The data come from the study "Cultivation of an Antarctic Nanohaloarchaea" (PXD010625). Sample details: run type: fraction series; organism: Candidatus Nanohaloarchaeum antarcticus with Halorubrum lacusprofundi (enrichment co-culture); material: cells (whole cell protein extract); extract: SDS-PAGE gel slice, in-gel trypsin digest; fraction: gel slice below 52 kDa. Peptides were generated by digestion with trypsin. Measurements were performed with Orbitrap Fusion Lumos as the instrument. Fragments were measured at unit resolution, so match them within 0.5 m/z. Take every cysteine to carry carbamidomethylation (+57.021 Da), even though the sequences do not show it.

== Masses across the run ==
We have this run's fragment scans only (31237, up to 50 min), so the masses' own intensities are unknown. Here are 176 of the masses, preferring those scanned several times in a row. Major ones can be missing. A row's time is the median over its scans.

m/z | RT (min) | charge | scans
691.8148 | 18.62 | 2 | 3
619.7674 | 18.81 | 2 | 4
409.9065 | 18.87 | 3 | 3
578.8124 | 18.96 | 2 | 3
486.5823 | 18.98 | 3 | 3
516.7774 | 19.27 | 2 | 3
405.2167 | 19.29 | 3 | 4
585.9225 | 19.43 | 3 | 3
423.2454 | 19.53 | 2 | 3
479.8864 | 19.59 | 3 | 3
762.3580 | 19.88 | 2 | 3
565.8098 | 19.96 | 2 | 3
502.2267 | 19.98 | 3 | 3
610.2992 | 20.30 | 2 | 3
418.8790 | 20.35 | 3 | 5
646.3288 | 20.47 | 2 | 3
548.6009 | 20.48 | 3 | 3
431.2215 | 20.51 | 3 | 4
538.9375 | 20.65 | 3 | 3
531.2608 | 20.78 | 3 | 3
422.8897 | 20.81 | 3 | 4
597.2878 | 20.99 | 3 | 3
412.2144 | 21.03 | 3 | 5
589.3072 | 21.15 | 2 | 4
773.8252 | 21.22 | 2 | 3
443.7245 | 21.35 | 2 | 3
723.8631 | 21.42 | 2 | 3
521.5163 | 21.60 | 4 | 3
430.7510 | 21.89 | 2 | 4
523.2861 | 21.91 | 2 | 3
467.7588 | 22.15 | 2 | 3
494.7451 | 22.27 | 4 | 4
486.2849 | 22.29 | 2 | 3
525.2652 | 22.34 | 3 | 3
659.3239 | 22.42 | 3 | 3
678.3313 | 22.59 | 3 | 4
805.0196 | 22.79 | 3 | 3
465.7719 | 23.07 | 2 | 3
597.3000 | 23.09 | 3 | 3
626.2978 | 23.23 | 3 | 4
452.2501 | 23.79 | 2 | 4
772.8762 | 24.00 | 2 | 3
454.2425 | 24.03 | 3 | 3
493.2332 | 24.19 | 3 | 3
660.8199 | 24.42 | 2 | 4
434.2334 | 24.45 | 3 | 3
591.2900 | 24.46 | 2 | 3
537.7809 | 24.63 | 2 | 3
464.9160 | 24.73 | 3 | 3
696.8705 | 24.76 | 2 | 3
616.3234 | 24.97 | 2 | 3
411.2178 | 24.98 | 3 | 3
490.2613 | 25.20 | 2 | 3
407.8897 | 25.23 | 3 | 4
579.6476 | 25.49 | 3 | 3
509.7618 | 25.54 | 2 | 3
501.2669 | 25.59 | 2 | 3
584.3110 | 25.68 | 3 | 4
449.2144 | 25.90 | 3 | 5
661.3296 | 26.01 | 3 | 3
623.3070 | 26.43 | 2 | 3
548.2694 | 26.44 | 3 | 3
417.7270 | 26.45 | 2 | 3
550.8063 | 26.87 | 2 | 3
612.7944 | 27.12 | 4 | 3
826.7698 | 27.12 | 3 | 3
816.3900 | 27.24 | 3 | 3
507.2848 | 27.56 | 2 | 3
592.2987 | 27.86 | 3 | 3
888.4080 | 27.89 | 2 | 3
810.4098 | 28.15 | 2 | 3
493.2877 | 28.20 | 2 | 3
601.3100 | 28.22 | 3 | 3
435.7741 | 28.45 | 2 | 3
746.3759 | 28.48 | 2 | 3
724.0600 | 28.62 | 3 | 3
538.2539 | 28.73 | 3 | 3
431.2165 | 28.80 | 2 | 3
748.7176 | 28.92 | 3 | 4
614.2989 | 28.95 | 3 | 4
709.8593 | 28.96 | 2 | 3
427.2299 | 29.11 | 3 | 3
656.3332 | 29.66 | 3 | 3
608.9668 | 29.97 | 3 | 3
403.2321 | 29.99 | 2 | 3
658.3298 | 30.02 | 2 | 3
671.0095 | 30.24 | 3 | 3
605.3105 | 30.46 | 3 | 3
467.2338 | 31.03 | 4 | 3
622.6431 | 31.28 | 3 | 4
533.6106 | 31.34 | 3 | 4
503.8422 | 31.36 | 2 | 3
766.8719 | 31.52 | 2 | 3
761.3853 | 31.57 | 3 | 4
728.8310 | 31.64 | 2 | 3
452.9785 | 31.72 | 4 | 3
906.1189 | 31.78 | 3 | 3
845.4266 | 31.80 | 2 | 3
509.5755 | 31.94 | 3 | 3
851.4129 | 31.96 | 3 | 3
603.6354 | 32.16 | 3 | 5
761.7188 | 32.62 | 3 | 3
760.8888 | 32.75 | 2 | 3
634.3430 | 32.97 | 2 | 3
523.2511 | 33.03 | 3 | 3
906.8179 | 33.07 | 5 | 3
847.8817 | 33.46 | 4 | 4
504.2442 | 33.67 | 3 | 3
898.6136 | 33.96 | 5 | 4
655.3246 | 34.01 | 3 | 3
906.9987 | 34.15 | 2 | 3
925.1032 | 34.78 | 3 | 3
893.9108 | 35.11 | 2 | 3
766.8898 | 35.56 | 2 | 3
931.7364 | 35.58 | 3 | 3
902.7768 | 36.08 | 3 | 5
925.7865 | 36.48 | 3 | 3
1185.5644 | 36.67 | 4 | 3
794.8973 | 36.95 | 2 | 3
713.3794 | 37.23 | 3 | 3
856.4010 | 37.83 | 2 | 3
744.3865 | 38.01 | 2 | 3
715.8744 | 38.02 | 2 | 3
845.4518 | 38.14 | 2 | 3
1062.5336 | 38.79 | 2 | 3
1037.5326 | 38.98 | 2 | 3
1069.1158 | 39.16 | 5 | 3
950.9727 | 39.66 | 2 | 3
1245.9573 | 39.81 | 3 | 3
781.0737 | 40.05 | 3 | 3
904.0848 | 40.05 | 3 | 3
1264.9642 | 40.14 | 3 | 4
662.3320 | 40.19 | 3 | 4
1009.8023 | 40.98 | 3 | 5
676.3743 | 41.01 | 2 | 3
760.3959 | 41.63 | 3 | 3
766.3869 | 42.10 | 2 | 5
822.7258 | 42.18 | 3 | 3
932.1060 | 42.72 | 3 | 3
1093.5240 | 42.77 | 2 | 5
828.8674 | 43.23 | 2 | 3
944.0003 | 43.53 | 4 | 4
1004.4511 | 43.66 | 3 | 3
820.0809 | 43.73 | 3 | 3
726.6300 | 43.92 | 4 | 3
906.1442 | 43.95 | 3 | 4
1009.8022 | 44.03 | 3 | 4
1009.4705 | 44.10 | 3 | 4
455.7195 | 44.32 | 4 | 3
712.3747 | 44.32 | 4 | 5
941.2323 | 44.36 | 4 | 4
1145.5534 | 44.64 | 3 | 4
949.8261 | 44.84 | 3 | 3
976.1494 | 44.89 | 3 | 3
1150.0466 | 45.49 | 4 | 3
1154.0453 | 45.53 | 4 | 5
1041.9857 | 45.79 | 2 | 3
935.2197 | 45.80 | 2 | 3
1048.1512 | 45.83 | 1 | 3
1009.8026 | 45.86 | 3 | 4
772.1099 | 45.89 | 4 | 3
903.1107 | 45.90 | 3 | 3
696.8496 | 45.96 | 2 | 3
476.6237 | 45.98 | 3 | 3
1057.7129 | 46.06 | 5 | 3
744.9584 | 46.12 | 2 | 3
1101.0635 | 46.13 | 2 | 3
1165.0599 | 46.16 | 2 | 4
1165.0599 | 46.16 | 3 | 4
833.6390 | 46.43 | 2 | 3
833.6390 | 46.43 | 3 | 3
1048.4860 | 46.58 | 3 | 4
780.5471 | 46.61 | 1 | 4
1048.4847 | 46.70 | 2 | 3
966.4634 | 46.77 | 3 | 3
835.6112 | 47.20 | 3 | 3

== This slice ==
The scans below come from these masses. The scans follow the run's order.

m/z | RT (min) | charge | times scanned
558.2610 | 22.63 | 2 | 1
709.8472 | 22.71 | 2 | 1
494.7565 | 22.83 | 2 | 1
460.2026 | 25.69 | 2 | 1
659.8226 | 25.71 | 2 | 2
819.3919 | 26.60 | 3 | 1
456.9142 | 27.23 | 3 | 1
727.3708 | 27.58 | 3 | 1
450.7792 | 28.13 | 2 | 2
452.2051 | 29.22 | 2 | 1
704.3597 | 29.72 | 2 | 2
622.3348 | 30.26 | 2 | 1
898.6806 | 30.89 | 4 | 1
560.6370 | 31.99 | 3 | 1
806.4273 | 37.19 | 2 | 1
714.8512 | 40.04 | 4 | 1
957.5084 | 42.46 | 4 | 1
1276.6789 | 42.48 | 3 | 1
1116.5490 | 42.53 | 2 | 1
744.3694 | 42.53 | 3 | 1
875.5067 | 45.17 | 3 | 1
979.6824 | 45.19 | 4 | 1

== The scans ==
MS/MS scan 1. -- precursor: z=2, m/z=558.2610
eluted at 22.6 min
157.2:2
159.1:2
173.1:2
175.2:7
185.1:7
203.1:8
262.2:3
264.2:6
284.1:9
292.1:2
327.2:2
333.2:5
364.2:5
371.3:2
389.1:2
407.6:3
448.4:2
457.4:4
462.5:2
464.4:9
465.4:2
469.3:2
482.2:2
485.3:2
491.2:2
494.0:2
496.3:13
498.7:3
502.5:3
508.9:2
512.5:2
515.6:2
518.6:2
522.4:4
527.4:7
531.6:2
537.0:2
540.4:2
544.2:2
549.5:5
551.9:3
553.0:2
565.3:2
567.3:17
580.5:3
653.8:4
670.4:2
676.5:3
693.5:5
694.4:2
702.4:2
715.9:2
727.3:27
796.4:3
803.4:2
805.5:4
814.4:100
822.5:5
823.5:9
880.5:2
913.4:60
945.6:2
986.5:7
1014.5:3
Proposed peptides: {"TTVSCAYASR": "very high, 99%"}
Explained peaks: y7 814.4, y8 913.4, y6 727.3, y5 567.3, y4 496.3, b3-H2O or y5++ 284.1, b2 203.1, b2-H2O 185.1, y6++ 364.2, y3 333.2, y8++ 457.4, y7-H2O 796.4, y9 1014.5, y2 262.2, b4 389.1, b4-H2O 371.3

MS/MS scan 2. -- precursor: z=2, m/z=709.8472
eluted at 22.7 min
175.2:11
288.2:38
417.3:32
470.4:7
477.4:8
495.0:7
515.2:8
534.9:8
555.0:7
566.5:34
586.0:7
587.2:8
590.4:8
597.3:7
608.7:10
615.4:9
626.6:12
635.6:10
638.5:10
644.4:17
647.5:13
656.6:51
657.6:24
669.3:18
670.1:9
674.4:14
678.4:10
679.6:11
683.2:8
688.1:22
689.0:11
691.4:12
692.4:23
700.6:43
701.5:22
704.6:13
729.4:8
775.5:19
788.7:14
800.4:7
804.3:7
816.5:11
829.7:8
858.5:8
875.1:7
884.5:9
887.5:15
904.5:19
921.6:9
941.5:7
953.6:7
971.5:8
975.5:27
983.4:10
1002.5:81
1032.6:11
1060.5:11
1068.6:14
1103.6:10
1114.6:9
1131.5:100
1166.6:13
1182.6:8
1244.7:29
Proposed peptides: {"SAERAETAADEIR": "very high, 99%"}
Explained peaks: b11 or y10 1131.5, b10 1002.5, precursor-H2O++ 700.6, y2 or b3 288.2, y10++ or b11++ 566.5, y3 417.3, b12 1244.7, y9 975.5, y7 775.5, y8 904.5, b6 644.4, b9 887.5, y6 674.4, b8 816.5, y1 175.2, a11 1103.6, y10-NH3 or b11-NH3 1114.6

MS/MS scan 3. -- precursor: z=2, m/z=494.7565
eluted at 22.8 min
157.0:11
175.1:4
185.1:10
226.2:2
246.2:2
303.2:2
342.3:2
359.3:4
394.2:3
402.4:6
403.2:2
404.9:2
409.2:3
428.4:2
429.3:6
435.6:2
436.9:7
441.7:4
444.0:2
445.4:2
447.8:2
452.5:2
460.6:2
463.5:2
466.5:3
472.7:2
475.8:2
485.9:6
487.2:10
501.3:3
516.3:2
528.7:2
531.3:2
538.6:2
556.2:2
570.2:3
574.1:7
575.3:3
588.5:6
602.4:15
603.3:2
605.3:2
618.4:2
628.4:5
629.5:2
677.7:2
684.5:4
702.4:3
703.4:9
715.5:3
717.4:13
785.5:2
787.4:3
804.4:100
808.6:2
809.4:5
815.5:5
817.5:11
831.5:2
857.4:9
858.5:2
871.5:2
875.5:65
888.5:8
Proposed peptides: {"IASDDQLAR": "very high, 99%"}
Explained peaks: y7 804.4, y8 875.5, y5 602.4, y6 717.4, y1-H2O or a2 157.0, b2 185.1, y4 487.2, y8-H2O 857.4, precursor-H2O++ 485.9, y1 175.1, y7-NH3 787.4, y5 iso1 603.3, y2 246.2

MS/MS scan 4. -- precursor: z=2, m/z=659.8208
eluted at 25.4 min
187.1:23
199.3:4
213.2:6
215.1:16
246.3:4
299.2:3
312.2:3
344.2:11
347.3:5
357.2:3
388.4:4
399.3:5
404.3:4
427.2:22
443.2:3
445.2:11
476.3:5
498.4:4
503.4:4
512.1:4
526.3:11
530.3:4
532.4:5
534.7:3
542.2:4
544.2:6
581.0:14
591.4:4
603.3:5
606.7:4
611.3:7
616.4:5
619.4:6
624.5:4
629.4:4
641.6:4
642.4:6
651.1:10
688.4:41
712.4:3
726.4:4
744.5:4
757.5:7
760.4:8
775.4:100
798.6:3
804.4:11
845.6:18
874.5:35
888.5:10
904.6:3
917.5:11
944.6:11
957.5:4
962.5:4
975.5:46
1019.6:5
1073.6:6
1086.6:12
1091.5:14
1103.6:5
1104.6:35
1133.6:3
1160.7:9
Proposed peptides: {"DVETVSPDETVK": "very high, 99%"}
Explained peaks: y7 775.4, y9 975.5, y6 688.4, y8 874.5, y10 1104.6, a2 187.1, b4-H2O 427.2, b2 215.1, y10-H2O 1086.6, b4 445.2, b5-H2O 526.3, b3 344.2, precursor-H2O++ 651.1, y7-H2O 757.5, b10 1073.6, y4 476.3, a6 603.3, y3 347.3, y7++ 388.4, y5 591.4, y2 246.3, y9-H2O 957.5

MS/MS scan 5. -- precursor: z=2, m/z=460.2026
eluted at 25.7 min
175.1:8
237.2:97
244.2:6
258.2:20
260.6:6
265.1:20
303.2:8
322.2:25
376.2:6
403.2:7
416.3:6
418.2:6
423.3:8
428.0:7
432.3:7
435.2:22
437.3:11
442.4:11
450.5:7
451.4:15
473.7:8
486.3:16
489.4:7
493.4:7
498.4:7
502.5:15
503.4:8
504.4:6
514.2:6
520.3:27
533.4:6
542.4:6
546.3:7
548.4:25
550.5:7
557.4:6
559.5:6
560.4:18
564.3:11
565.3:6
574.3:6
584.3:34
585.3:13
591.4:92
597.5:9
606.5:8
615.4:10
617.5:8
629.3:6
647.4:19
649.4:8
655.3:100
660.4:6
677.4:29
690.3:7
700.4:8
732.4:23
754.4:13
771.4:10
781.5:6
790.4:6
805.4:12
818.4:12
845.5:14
Proposed peptides: {"TYAFDM[+15.9949]R": "very high, 99%"}
Explained peaks: y5 655.3, a2 237.2, y4 584.3, y2 322.2, b2 265.1, precursor-H2O++ 451.4, y4 iso1 585.3, y6 818.4, y3 437.3, y1 175.1

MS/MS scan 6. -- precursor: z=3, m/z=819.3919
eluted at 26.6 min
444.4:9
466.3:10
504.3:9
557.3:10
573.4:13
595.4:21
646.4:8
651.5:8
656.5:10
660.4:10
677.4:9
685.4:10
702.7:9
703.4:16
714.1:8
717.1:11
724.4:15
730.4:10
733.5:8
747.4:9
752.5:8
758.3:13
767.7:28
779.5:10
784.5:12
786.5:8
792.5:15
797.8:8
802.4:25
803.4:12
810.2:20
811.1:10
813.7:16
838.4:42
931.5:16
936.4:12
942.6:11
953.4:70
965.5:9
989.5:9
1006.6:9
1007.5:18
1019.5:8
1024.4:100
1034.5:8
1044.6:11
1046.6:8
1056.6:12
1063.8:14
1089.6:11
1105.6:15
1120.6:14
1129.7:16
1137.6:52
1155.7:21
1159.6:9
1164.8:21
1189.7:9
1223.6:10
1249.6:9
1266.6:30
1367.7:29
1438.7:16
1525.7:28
Proposed peptides: {"KAMLETEKSATELADNEEYQR": "very high, 99%"}
Explained peaks: y8 1024.4, y7 953.4, y9 1137.6, y6 838.4, y10 1266.6, y11 1367.7, y13 1525.7, y20++ 1164.8, y4 595.4, b15++ 810.2, b8 or b17++ 931.5, precursor-H2O+++ 813.7, y12 1438.7, y5 724.4, y18++ 1063.8, b5 573.4, y7-NH3 936.4, b10 1089.6, b13++ 717.1, y16++ 942.6, b12++ 660.4, y3 466.3, y10-NH3 1249.6, b4 444.4, a6 646.4, b12-H2O++ 651.5, b14++ 752.5

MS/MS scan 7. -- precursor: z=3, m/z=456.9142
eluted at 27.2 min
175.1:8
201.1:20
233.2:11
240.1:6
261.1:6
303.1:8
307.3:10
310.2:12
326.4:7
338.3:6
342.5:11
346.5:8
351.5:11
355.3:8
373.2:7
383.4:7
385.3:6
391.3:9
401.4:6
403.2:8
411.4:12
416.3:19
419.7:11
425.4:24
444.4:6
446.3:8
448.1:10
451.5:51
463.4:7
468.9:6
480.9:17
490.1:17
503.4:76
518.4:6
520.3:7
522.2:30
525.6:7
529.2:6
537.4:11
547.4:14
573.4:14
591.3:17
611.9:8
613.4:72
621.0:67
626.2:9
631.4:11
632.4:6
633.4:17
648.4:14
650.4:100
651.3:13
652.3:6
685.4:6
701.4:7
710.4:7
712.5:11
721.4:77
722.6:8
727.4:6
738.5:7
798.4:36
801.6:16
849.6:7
Proposed peptides: {"KFDEKAFSLQR": "very high, 99%"}
Explained peaks: y5 650.4, y6 721.4, y4 503.4, y10++ 621.0, y3 416.3, y8++ 490.1, y8-H2O++ 480.9, y5-NH3 633.4, y9++ 547.4, b5 648.4, y5 iso1 651.3, b5-NH3 631.4, b6-H2O++ 351.5, b3 391.3, y10-H2O++ 611.9, y6 iso1 722.6, y1 175.1, y2 303.1, y7 849.6, b6-H2O 701.4, b4 520.3

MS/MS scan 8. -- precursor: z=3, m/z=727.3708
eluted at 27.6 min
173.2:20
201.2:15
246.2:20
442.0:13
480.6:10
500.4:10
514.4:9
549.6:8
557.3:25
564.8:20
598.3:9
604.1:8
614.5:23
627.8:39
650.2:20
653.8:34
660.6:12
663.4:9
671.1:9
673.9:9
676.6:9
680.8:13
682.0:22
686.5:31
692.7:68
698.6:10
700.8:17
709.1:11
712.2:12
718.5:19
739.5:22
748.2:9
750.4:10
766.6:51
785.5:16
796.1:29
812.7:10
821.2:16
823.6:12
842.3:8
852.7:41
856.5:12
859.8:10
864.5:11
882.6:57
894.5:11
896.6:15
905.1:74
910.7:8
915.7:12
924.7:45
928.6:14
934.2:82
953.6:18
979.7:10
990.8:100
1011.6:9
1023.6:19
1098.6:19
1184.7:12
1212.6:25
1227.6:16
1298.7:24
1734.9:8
Proposed peptides: {"TVLYGDHRDAVAPVEPVDAR": "high, 90%"}
Explained peaks: y18++ 990.8, y17++ 934.2, y8 882.6, y14++ 766.6, y16++ 852.7, y6 686.5, y5 557.3, b12 1298.7, b11++ 614.5, y2 246.2, b12++ 650.2, a2 173.2, b10++ 564.8, y9 953.6, y7 785.5, b11 1227.6, b2 201.2, y8++ 442.0, y8-H2O 864.5, b15++ 812.7, b13++ 698.6, b14++ 748.2, b17++ 910.7

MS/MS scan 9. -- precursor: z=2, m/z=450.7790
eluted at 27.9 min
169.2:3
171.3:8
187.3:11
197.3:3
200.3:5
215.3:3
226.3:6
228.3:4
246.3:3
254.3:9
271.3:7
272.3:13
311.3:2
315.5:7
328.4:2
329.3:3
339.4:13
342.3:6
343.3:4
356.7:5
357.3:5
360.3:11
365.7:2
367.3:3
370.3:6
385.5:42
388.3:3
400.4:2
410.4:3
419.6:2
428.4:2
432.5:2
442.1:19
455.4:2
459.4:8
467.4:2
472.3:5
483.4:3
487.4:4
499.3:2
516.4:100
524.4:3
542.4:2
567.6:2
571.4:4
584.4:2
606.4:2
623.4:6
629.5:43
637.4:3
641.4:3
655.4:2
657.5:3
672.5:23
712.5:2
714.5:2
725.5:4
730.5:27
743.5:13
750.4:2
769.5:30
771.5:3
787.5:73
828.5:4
Proposed peptides: {"LGTIGVNVK": "very high, 99%"}
Explained peaks: y5 516.4, y8 787.5, y6 629.5, b4 or y8-H2O++ 385.5, y7 730.5, precursor-H2O++ 442.1, b3 272.3, y3 360.3, b3-H2O 254.3, b2 171.3, y4 459.4, y3-H2O 342.3, y2-H2O 228.3, y2 246.3, b4-H2O 367.3, b7-H2O 637.4, y7-H2O 712.5

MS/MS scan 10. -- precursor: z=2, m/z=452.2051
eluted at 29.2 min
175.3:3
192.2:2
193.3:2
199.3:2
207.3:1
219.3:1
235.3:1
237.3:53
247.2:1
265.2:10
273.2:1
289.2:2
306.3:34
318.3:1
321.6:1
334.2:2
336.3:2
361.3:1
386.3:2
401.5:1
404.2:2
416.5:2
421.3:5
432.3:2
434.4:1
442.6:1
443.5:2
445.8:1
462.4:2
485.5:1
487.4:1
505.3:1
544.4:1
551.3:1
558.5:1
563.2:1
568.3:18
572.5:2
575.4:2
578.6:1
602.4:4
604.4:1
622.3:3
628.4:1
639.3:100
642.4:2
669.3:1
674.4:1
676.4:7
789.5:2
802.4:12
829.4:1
Against scan 5, the neutral mass is about 16.00 Da lighter. Shared peaks include that scan's b2 and y1. Shifted by that mass: scan 5's y2 to 306.3, y3 to 421.3, y4 to 568.3, y5 to 639.3, y6 to 802.4.
Proposed peptides: {"TYAFDMR": "very high, 99%"}
Explained peaks: y5 639.3, a2 237.3, y2 306.3, y4 568.3, y6 802.4, b2 265.2, y3 421.3, y5-NH3 622.3, y1 175.3, b3 336.3, y2-NH3 289.2

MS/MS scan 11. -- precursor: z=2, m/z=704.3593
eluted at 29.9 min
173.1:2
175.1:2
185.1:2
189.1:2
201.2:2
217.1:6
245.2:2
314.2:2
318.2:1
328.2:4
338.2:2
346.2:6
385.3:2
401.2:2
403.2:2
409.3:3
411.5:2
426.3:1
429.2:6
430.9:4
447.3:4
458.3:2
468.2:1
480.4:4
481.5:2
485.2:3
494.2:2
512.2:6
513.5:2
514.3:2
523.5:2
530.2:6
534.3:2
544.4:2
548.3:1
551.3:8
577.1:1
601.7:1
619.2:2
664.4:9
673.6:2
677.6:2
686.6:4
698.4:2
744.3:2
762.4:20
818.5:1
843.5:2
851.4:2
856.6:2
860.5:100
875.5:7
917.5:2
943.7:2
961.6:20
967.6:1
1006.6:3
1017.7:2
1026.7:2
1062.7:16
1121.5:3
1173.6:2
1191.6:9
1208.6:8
Proposed peptides: {"TDETTPVIAAAYR": "very high, 99%"}
Explained peaks: y8 860.5, y9 961.6, y10 1062.7, y6 664.4, y11 1191.6, y5 551.3, b5-H2O 530.2, b2 217.1, b3 346.2, b4-H2O 429.2, b4 447.3, y4 480.4, b3-H2O 328.2, y8++ 430.9, y3 409.3, y5-NH3 534.3, y9-H2O 943.7, y2 338.2

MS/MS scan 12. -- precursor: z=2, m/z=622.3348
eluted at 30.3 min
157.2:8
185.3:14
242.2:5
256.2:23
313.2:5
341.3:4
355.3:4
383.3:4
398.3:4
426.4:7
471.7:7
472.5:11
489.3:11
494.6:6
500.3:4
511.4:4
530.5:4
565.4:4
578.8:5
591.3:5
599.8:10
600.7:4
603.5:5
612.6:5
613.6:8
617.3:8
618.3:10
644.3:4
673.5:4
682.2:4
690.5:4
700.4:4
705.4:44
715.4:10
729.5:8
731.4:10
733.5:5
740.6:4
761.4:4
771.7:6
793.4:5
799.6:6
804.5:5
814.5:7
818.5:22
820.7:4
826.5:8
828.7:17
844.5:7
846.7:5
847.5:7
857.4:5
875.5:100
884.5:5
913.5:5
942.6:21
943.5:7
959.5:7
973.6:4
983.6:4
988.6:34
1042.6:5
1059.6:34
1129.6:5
Proposed peptides: {"ALALGLSEGEQR": "very high, 99%"}
Explained peaks: y8 875.5, y6 705.4, y10 1059.6, y9 988.6, b3 256.2, y7 818.5, b2 185.3, y4 489.3, y5 618.3, b5 426.4, y8-H2O 857.4, a10 913.5, y10-NH3 1042.6, a4 341.3, a5 398.3, a6 511.4, y10++ 530.5

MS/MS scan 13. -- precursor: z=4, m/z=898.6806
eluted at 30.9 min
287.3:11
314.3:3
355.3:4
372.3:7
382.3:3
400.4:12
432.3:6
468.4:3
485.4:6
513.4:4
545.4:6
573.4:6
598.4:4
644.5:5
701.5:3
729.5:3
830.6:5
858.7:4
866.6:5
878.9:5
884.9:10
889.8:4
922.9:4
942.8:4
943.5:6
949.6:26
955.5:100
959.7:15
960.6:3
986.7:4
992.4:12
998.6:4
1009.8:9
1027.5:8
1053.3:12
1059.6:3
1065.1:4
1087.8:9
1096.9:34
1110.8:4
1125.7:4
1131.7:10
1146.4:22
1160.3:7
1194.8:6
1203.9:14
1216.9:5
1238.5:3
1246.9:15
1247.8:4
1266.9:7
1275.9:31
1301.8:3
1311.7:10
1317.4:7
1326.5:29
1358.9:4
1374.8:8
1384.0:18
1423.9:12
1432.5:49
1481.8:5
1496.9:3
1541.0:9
Proposed peptides: {"ISGAAISEPDTGSDVSSVSTRAEKDGDEWVINGNK": "very high, 99%"}
Explained peaks: y27+++ 955.5, y27++ 1432.5, y20++ 1096.9, y24++ 1275.9, y25++ 1326.5, y27-H2O+++ or y27-NH3+++ 949.6, y21++ 1146.4, y26++ 1384.0, y8 959.7, y22++ 1203.9, b5 400.4, y28-H2O+++ 992.4, y19++ 1053.3, y10 1131.7, y20-H2O++ 1087.8, y18++ or b21++ 1009.8, y12 1374.8, a5 372.3, y5 545.4, y22-H2O++ 1194.8, a6 485.4, y4 432.3, y7 830.6, y6 644.5, b6 513.4, b5-H2O 382.3, b8 729.5, y8 iso1 960.6, b14 1301.8, y28++ 1496.9

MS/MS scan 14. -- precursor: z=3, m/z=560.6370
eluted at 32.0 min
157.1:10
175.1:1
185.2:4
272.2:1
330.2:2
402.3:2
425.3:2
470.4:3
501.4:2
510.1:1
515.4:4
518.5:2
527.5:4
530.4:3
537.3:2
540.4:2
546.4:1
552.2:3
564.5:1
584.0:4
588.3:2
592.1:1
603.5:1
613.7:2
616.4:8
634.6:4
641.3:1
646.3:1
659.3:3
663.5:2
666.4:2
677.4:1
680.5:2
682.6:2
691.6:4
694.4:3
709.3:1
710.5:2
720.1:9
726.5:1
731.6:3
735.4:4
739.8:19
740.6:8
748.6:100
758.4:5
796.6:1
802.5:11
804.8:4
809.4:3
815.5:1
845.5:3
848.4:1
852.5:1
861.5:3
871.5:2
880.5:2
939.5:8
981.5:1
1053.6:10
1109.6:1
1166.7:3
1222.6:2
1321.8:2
Proposed peptides: {"ALGGNTLNHWTGAIVR": "very high, 99%"}
Explained peaks: y14++ 748.6, y14-H2O++ or y14-NH3++ 739.8, y7 802.5, y1-H2O or a2 157.1, y9 1053.6, y13++ 720.1, y6 616.4, y8 939.5, y11++ 634.6, y5 515.4, y9++ 527.5, b2 185.2, y10++ 584.0, y12++ 691.6, y10 1166.7, y8++ 470.4, b9-NH3 861.5, y12-H2O++ 682.6, b12 1222.6

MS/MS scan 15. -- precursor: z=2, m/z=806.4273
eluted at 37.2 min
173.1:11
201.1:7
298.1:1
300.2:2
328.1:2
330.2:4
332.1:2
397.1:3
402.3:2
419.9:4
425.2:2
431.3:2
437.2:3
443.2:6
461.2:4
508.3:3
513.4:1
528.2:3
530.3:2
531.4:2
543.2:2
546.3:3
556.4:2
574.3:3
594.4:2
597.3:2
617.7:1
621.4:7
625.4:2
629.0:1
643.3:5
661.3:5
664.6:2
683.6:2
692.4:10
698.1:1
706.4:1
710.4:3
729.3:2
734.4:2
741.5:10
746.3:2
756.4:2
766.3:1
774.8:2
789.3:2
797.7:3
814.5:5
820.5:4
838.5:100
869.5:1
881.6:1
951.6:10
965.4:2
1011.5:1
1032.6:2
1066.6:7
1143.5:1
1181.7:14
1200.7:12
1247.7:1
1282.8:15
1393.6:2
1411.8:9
Proposed peptides: {"SIETDDLPPLEALAK": "very high, 99%"}
Explained peaks: y8 838.5, y12 1282.8, y11 1181.7, a2 173.1, y9 951.6, y7 741.5, y13 1411.8, y10 1066.6, b6 661.3, b6-H2O 643.3, y8-H2O 820.5, y8++ 419.9, b3 330.2, b5-H2O 528.2, b5 546.3, y5 531.4, y13-H2O 1393.6, y4 402.3

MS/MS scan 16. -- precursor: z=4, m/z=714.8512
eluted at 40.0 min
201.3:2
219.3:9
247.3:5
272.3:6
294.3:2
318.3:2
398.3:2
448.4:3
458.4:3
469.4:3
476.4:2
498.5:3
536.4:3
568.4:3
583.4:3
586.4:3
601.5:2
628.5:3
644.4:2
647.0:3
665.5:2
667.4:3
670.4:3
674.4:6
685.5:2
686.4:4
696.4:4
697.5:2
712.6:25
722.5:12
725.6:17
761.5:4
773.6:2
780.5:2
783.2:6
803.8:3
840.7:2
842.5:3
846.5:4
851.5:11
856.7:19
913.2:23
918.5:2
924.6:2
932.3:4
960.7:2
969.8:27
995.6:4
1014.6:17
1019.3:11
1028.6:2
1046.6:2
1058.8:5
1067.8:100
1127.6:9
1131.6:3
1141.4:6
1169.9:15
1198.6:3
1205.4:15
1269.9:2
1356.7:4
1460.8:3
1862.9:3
Proposed peptides: {"VFAEAGFPVLLFDYRHFGDSEGEPR isolated at M+1": "very high, 99%"}
Explained peaks: y18++ 1067.8, y16++ 969.8, y15++ 913.2, y14++ 856.7, y12++ 725.6, b10-NH3 1014.6, y20++ 1169.9, y21++ 1205.4, b7 722.5, y17++ 1019.3, a2 219.3, y13++ 783.2, y19++ 1141.4, y6 674.4, y2 272.3, b2 247.3, b16++ 932.3, y8 846.5, y4 458.4, y22++ 1269.9, y3++ 201.3, y16-H2O++ 960.7, b9 918.5, b3 318.3

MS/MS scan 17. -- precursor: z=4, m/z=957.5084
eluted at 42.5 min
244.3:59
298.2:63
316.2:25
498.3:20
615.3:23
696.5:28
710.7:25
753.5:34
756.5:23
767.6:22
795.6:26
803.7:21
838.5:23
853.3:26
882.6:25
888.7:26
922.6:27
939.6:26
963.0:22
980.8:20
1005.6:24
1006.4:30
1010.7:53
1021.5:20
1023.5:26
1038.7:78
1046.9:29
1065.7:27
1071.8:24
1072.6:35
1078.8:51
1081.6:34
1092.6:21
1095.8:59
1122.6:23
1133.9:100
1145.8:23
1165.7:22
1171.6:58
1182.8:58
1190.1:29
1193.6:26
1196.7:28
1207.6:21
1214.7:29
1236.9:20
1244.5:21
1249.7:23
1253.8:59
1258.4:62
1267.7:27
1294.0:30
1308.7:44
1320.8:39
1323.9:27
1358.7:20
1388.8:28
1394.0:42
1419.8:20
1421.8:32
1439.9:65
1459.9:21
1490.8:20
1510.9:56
Proposed peptides: {"VSEIDAVVEVAEAHDATPEAVAIAWATAKEPVVTIPK": "very high, 99%"}
Explained peaks: y33+++ 1133.9, y30+++ 1038.7, y13 1439.9, b3-H2O 298.2, y24++ 1258.4, y2 244.3, y12 1253.8, y11 1182.8, y34+++ 1171.6, y14 1510.9, y9 1010.7, y27++ 1394.0, y10 1081.6, y7 753.5, a14 or y13-H2O 1421.8, y25++ 1294.0, y35+++ 1214.7, b7-H2O 696.5, b10-H2O 1023.5, y8 882.6, b3 316.2, y29+++ 1005.6, y31+++ 1071.8, b6 615.3, y28+++ 963.0, y12-NH3 1236.9

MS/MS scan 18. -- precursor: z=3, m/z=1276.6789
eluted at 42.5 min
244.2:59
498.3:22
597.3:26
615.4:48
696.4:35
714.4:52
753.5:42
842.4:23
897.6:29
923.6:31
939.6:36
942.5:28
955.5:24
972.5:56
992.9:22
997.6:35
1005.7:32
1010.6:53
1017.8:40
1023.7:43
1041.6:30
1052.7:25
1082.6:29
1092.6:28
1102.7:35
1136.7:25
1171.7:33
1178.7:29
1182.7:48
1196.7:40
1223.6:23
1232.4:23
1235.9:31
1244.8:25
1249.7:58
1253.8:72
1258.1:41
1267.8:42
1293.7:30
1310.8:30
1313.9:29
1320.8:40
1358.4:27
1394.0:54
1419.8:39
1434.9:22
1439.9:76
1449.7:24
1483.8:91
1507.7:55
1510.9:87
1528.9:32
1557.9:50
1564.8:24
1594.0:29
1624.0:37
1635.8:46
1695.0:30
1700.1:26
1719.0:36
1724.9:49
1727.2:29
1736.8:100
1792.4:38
Proposed peptides: {"VSEIDAVVEVAEAHDATPEAVAIAWATAKEPVVTIPK isolated at M+1": "very high, 99%"}
Explained peaks: b17 1736.8, y14 1510.9, y13 1439.9, y12 1253.8, y2 244.2, y29++ 1507.7, y27++ 1394.0, y9 1010.6, b7 714.4, b6 615.4, y11 1182.7, b16 1635.8, y7 753.5, y24++ 1258.1, b20++ 1017.8, b35++ 1792.4, y15 1624.0, b22++ 1102.7, b7-H2O 696.4, y19++ 997.6, y29+++ 1005.7, y25++ 1293.7, b10 1041.6, y16 1695.0, b34-H2O++ 1727.2, y17++ 897.6, b9 942.5, y26++ 1358.4, b6-H2O 597.3, y33++ 1700.1, b14 1449.7, b15 1564.8, b12-H2O 1223.6

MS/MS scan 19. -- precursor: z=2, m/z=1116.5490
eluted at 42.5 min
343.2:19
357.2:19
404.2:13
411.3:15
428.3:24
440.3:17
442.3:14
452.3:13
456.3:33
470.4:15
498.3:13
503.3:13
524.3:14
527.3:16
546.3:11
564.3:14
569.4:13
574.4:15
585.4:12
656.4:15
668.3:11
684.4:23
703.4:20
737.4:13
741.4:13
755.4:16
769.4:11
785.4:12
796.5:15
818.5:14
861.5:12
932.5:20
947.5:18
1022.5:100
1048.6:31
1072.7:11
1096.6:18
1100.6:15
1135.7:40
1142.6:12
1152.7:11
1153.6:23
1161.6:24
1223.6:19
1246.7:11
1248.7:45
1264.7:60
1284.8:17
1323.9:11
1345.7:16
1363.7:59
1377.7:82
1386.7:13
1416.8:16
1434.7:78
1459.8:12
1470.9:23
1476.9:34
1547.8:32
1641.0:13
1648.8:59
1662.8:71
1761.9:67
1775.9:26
Proposed peptides: {"AGVDLIDLADSLTEDEAVEGAK isolated at M+1": "very high, 99%"}
Explained peaks: y14 1434.7, y16 1662.8, y13 1363.7, y12 1248.7, b5 456.3, y15 1547.8, y10 1048.6, y17 1775.9, y11 1161.6, a5 428.3, b7 684.4, y7 703.4, b4 343.2, y9 947.5, b13 1284.8, y6 574.4, a7 656.4, y8 818.5, b6 569.4, y5 503.3, y4 404.2, a8 769.4

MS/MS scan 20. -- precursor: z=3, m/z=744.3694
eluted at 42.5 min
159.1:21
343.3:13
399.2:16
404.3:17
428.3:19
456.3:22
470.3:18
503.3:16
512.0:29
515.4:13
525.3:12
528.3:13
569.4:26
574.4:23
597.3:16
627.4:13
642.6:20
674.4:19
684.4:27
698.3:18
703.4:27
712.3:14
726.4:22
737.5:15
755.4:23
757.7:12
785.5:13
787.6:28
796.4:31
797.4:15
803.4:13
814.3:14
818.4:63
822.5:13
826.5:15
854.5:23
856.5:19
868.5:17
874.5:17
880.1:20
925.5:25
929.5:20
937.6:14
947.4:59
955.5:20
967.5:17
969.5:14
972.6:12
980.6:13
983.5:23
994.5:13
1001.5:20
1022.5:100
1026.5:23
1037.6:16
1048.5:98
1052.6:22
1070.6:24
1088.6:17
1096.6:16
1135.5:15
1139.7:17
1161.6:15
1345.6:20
Proposed peptides: {"AGVDLIDLADSLTEDEAVEGAK": "very high, 99%"}
Explained peaks: y10 1048.5, y8 818.4, y9 947.4, b7 684.4, y7 703.4, b6 569.4, b11 1070.6, y6 574.4, b10 983.5, b5 456.3, y13-H2O 1345.6, a10 955.5, a5 428.3, y4 404.3, b9 868.5, y5 503.3, y11 1161.6, b4 343.3

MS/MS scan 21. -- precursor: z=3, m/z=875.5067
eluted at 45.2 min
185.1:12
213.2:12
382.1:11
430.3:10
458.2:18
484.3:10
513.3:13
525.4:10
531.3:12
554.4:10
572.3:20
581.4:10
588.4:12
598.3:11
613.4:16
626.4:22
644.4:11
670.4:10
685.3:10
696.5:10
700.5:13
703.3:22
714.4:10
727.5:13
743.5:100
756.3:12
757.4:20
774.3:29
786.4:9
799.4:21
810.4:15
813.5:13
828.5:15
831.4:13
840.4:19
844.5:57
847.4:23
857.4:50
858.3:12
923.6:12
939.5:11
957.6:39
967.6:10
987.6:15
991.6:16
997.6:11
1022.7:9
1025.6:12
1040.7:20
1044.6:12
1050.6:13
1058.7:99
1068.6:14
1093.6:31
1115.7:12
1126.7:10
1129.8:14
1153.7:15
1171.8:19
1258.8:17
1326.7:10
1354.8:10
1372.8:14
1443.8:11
Proposed peptides: {"VIVGSGLPLMTLANSITLTPGTLTVR": "very high, 99%"}
Explained peaks: y7 743.5, y10 1058.7, y8 844.5, y9 957.6, b7 626.4, y10-H2O or a11 1040.7, y11 1171.8, y12 1258.8, y11-H2O or a12 1153.7, b11 1068.6, y13 1372.8, b6 513.3, b15++ 727.5, b11-H2O 1050.6, b2 213.2, a2 or b4++ 185.1, y14 1443.8, y13-H2O 1354.8, b10 967.6

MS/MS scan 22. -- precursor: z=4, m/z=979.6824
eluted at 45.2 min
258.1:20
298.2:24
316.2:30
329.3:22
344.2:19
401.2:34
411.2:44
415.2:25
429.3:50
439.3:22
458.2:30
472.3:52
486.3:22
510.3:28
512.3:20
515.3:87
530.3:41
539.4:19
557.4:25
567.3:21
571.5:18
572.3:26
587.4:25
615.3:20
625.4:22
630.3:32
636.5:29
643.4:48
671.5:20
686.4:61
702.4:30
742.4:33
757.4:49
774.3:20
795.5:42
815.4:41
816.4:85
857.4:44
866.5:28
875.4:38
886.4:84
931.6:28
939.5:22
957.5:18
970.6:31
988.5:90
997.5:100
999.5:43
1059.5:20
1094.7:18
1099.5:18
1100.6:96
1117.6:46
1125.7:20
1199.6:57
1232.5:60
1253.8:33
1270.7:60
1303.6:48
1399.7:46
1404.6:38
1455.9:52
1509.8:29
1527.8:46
Proposed peptides: {"ADVEDLVPIVEAGLDALDGDGDSDETADEGDGEDGPSVR isolated at M+1": "high, 90%"}
Explained peaks: y10 988.5, y5 515.3, y8 816.4, y12 1232.5, b6 643.4, y13 1303.6, b28++ 1399.7, y11 1117.6, b5 530.3, y14 1404.6, b7 742.4, y6 630.3, y4 458.2, y9 931.6, b4 415.2, b6-H2O 625.4, b5-H2O 512.3, a6 615.3, a3 or y5++ 258.1, y3-NH3 344.2, y11-H2O 1099.5

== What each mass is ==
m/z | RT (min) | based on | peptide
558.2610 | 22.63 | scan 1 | TTVSCAYASR
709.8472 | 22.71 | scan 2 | SAERAETAADEIR
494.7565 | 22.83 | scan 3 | IASDDQLAR
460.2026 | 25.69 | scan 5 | TYAFDM[+15.9949]R
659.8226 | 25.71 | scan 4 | DVETVSPDETVK
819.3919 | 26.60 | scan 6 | KAMLETEKSATELADNEEYQR
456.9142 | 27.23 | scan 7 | KFDEKAFSLQR
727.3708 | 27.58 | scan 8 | TVLYGDHRDAVAPVEPVDAR
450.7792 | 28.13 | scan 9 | LGTIGVNVK
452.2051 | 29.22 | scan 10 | TYAFDMR
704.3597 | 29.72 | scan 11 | TDETTPVIAAAYR
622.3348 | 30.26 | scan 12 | ALALGLSEGEQR
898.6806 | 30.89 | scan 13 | ISGAAISEPDTGSDVSSVSTRAEKDGDEWVINGNK
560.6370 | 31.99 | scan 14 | ALGGNTLNHWTGAIVR
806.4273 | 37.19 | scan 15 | SIETDDLPPLEALAK
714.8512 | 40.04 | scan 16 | VFAEAGFPVLLFDYRHFGDSEGEPR isolated at M+1
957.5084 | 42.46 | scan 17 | VSEIDAVVEVAEAHDATPEAVAIAWATAKEPVVTIPK
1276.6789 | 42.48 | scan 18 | VSEIDAVVEVAEAHDATPEAVAIAWATAKEPVVTIPK isolated at M+1
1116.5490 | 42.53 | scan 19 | AGVDLIDLADSLTEDEAVEGAK isolated at M+1
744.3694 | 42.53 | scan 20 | AGVDLIDLADSLTEDEAVEGAK
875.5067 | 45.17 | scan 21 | VIVGSGLPLMTLANSITLTPGTLTVR
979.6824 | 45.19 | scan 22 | ADVEDLVPIVEAGLDALDGDGDSDETADEGDGEDGPSVR isolated at M+1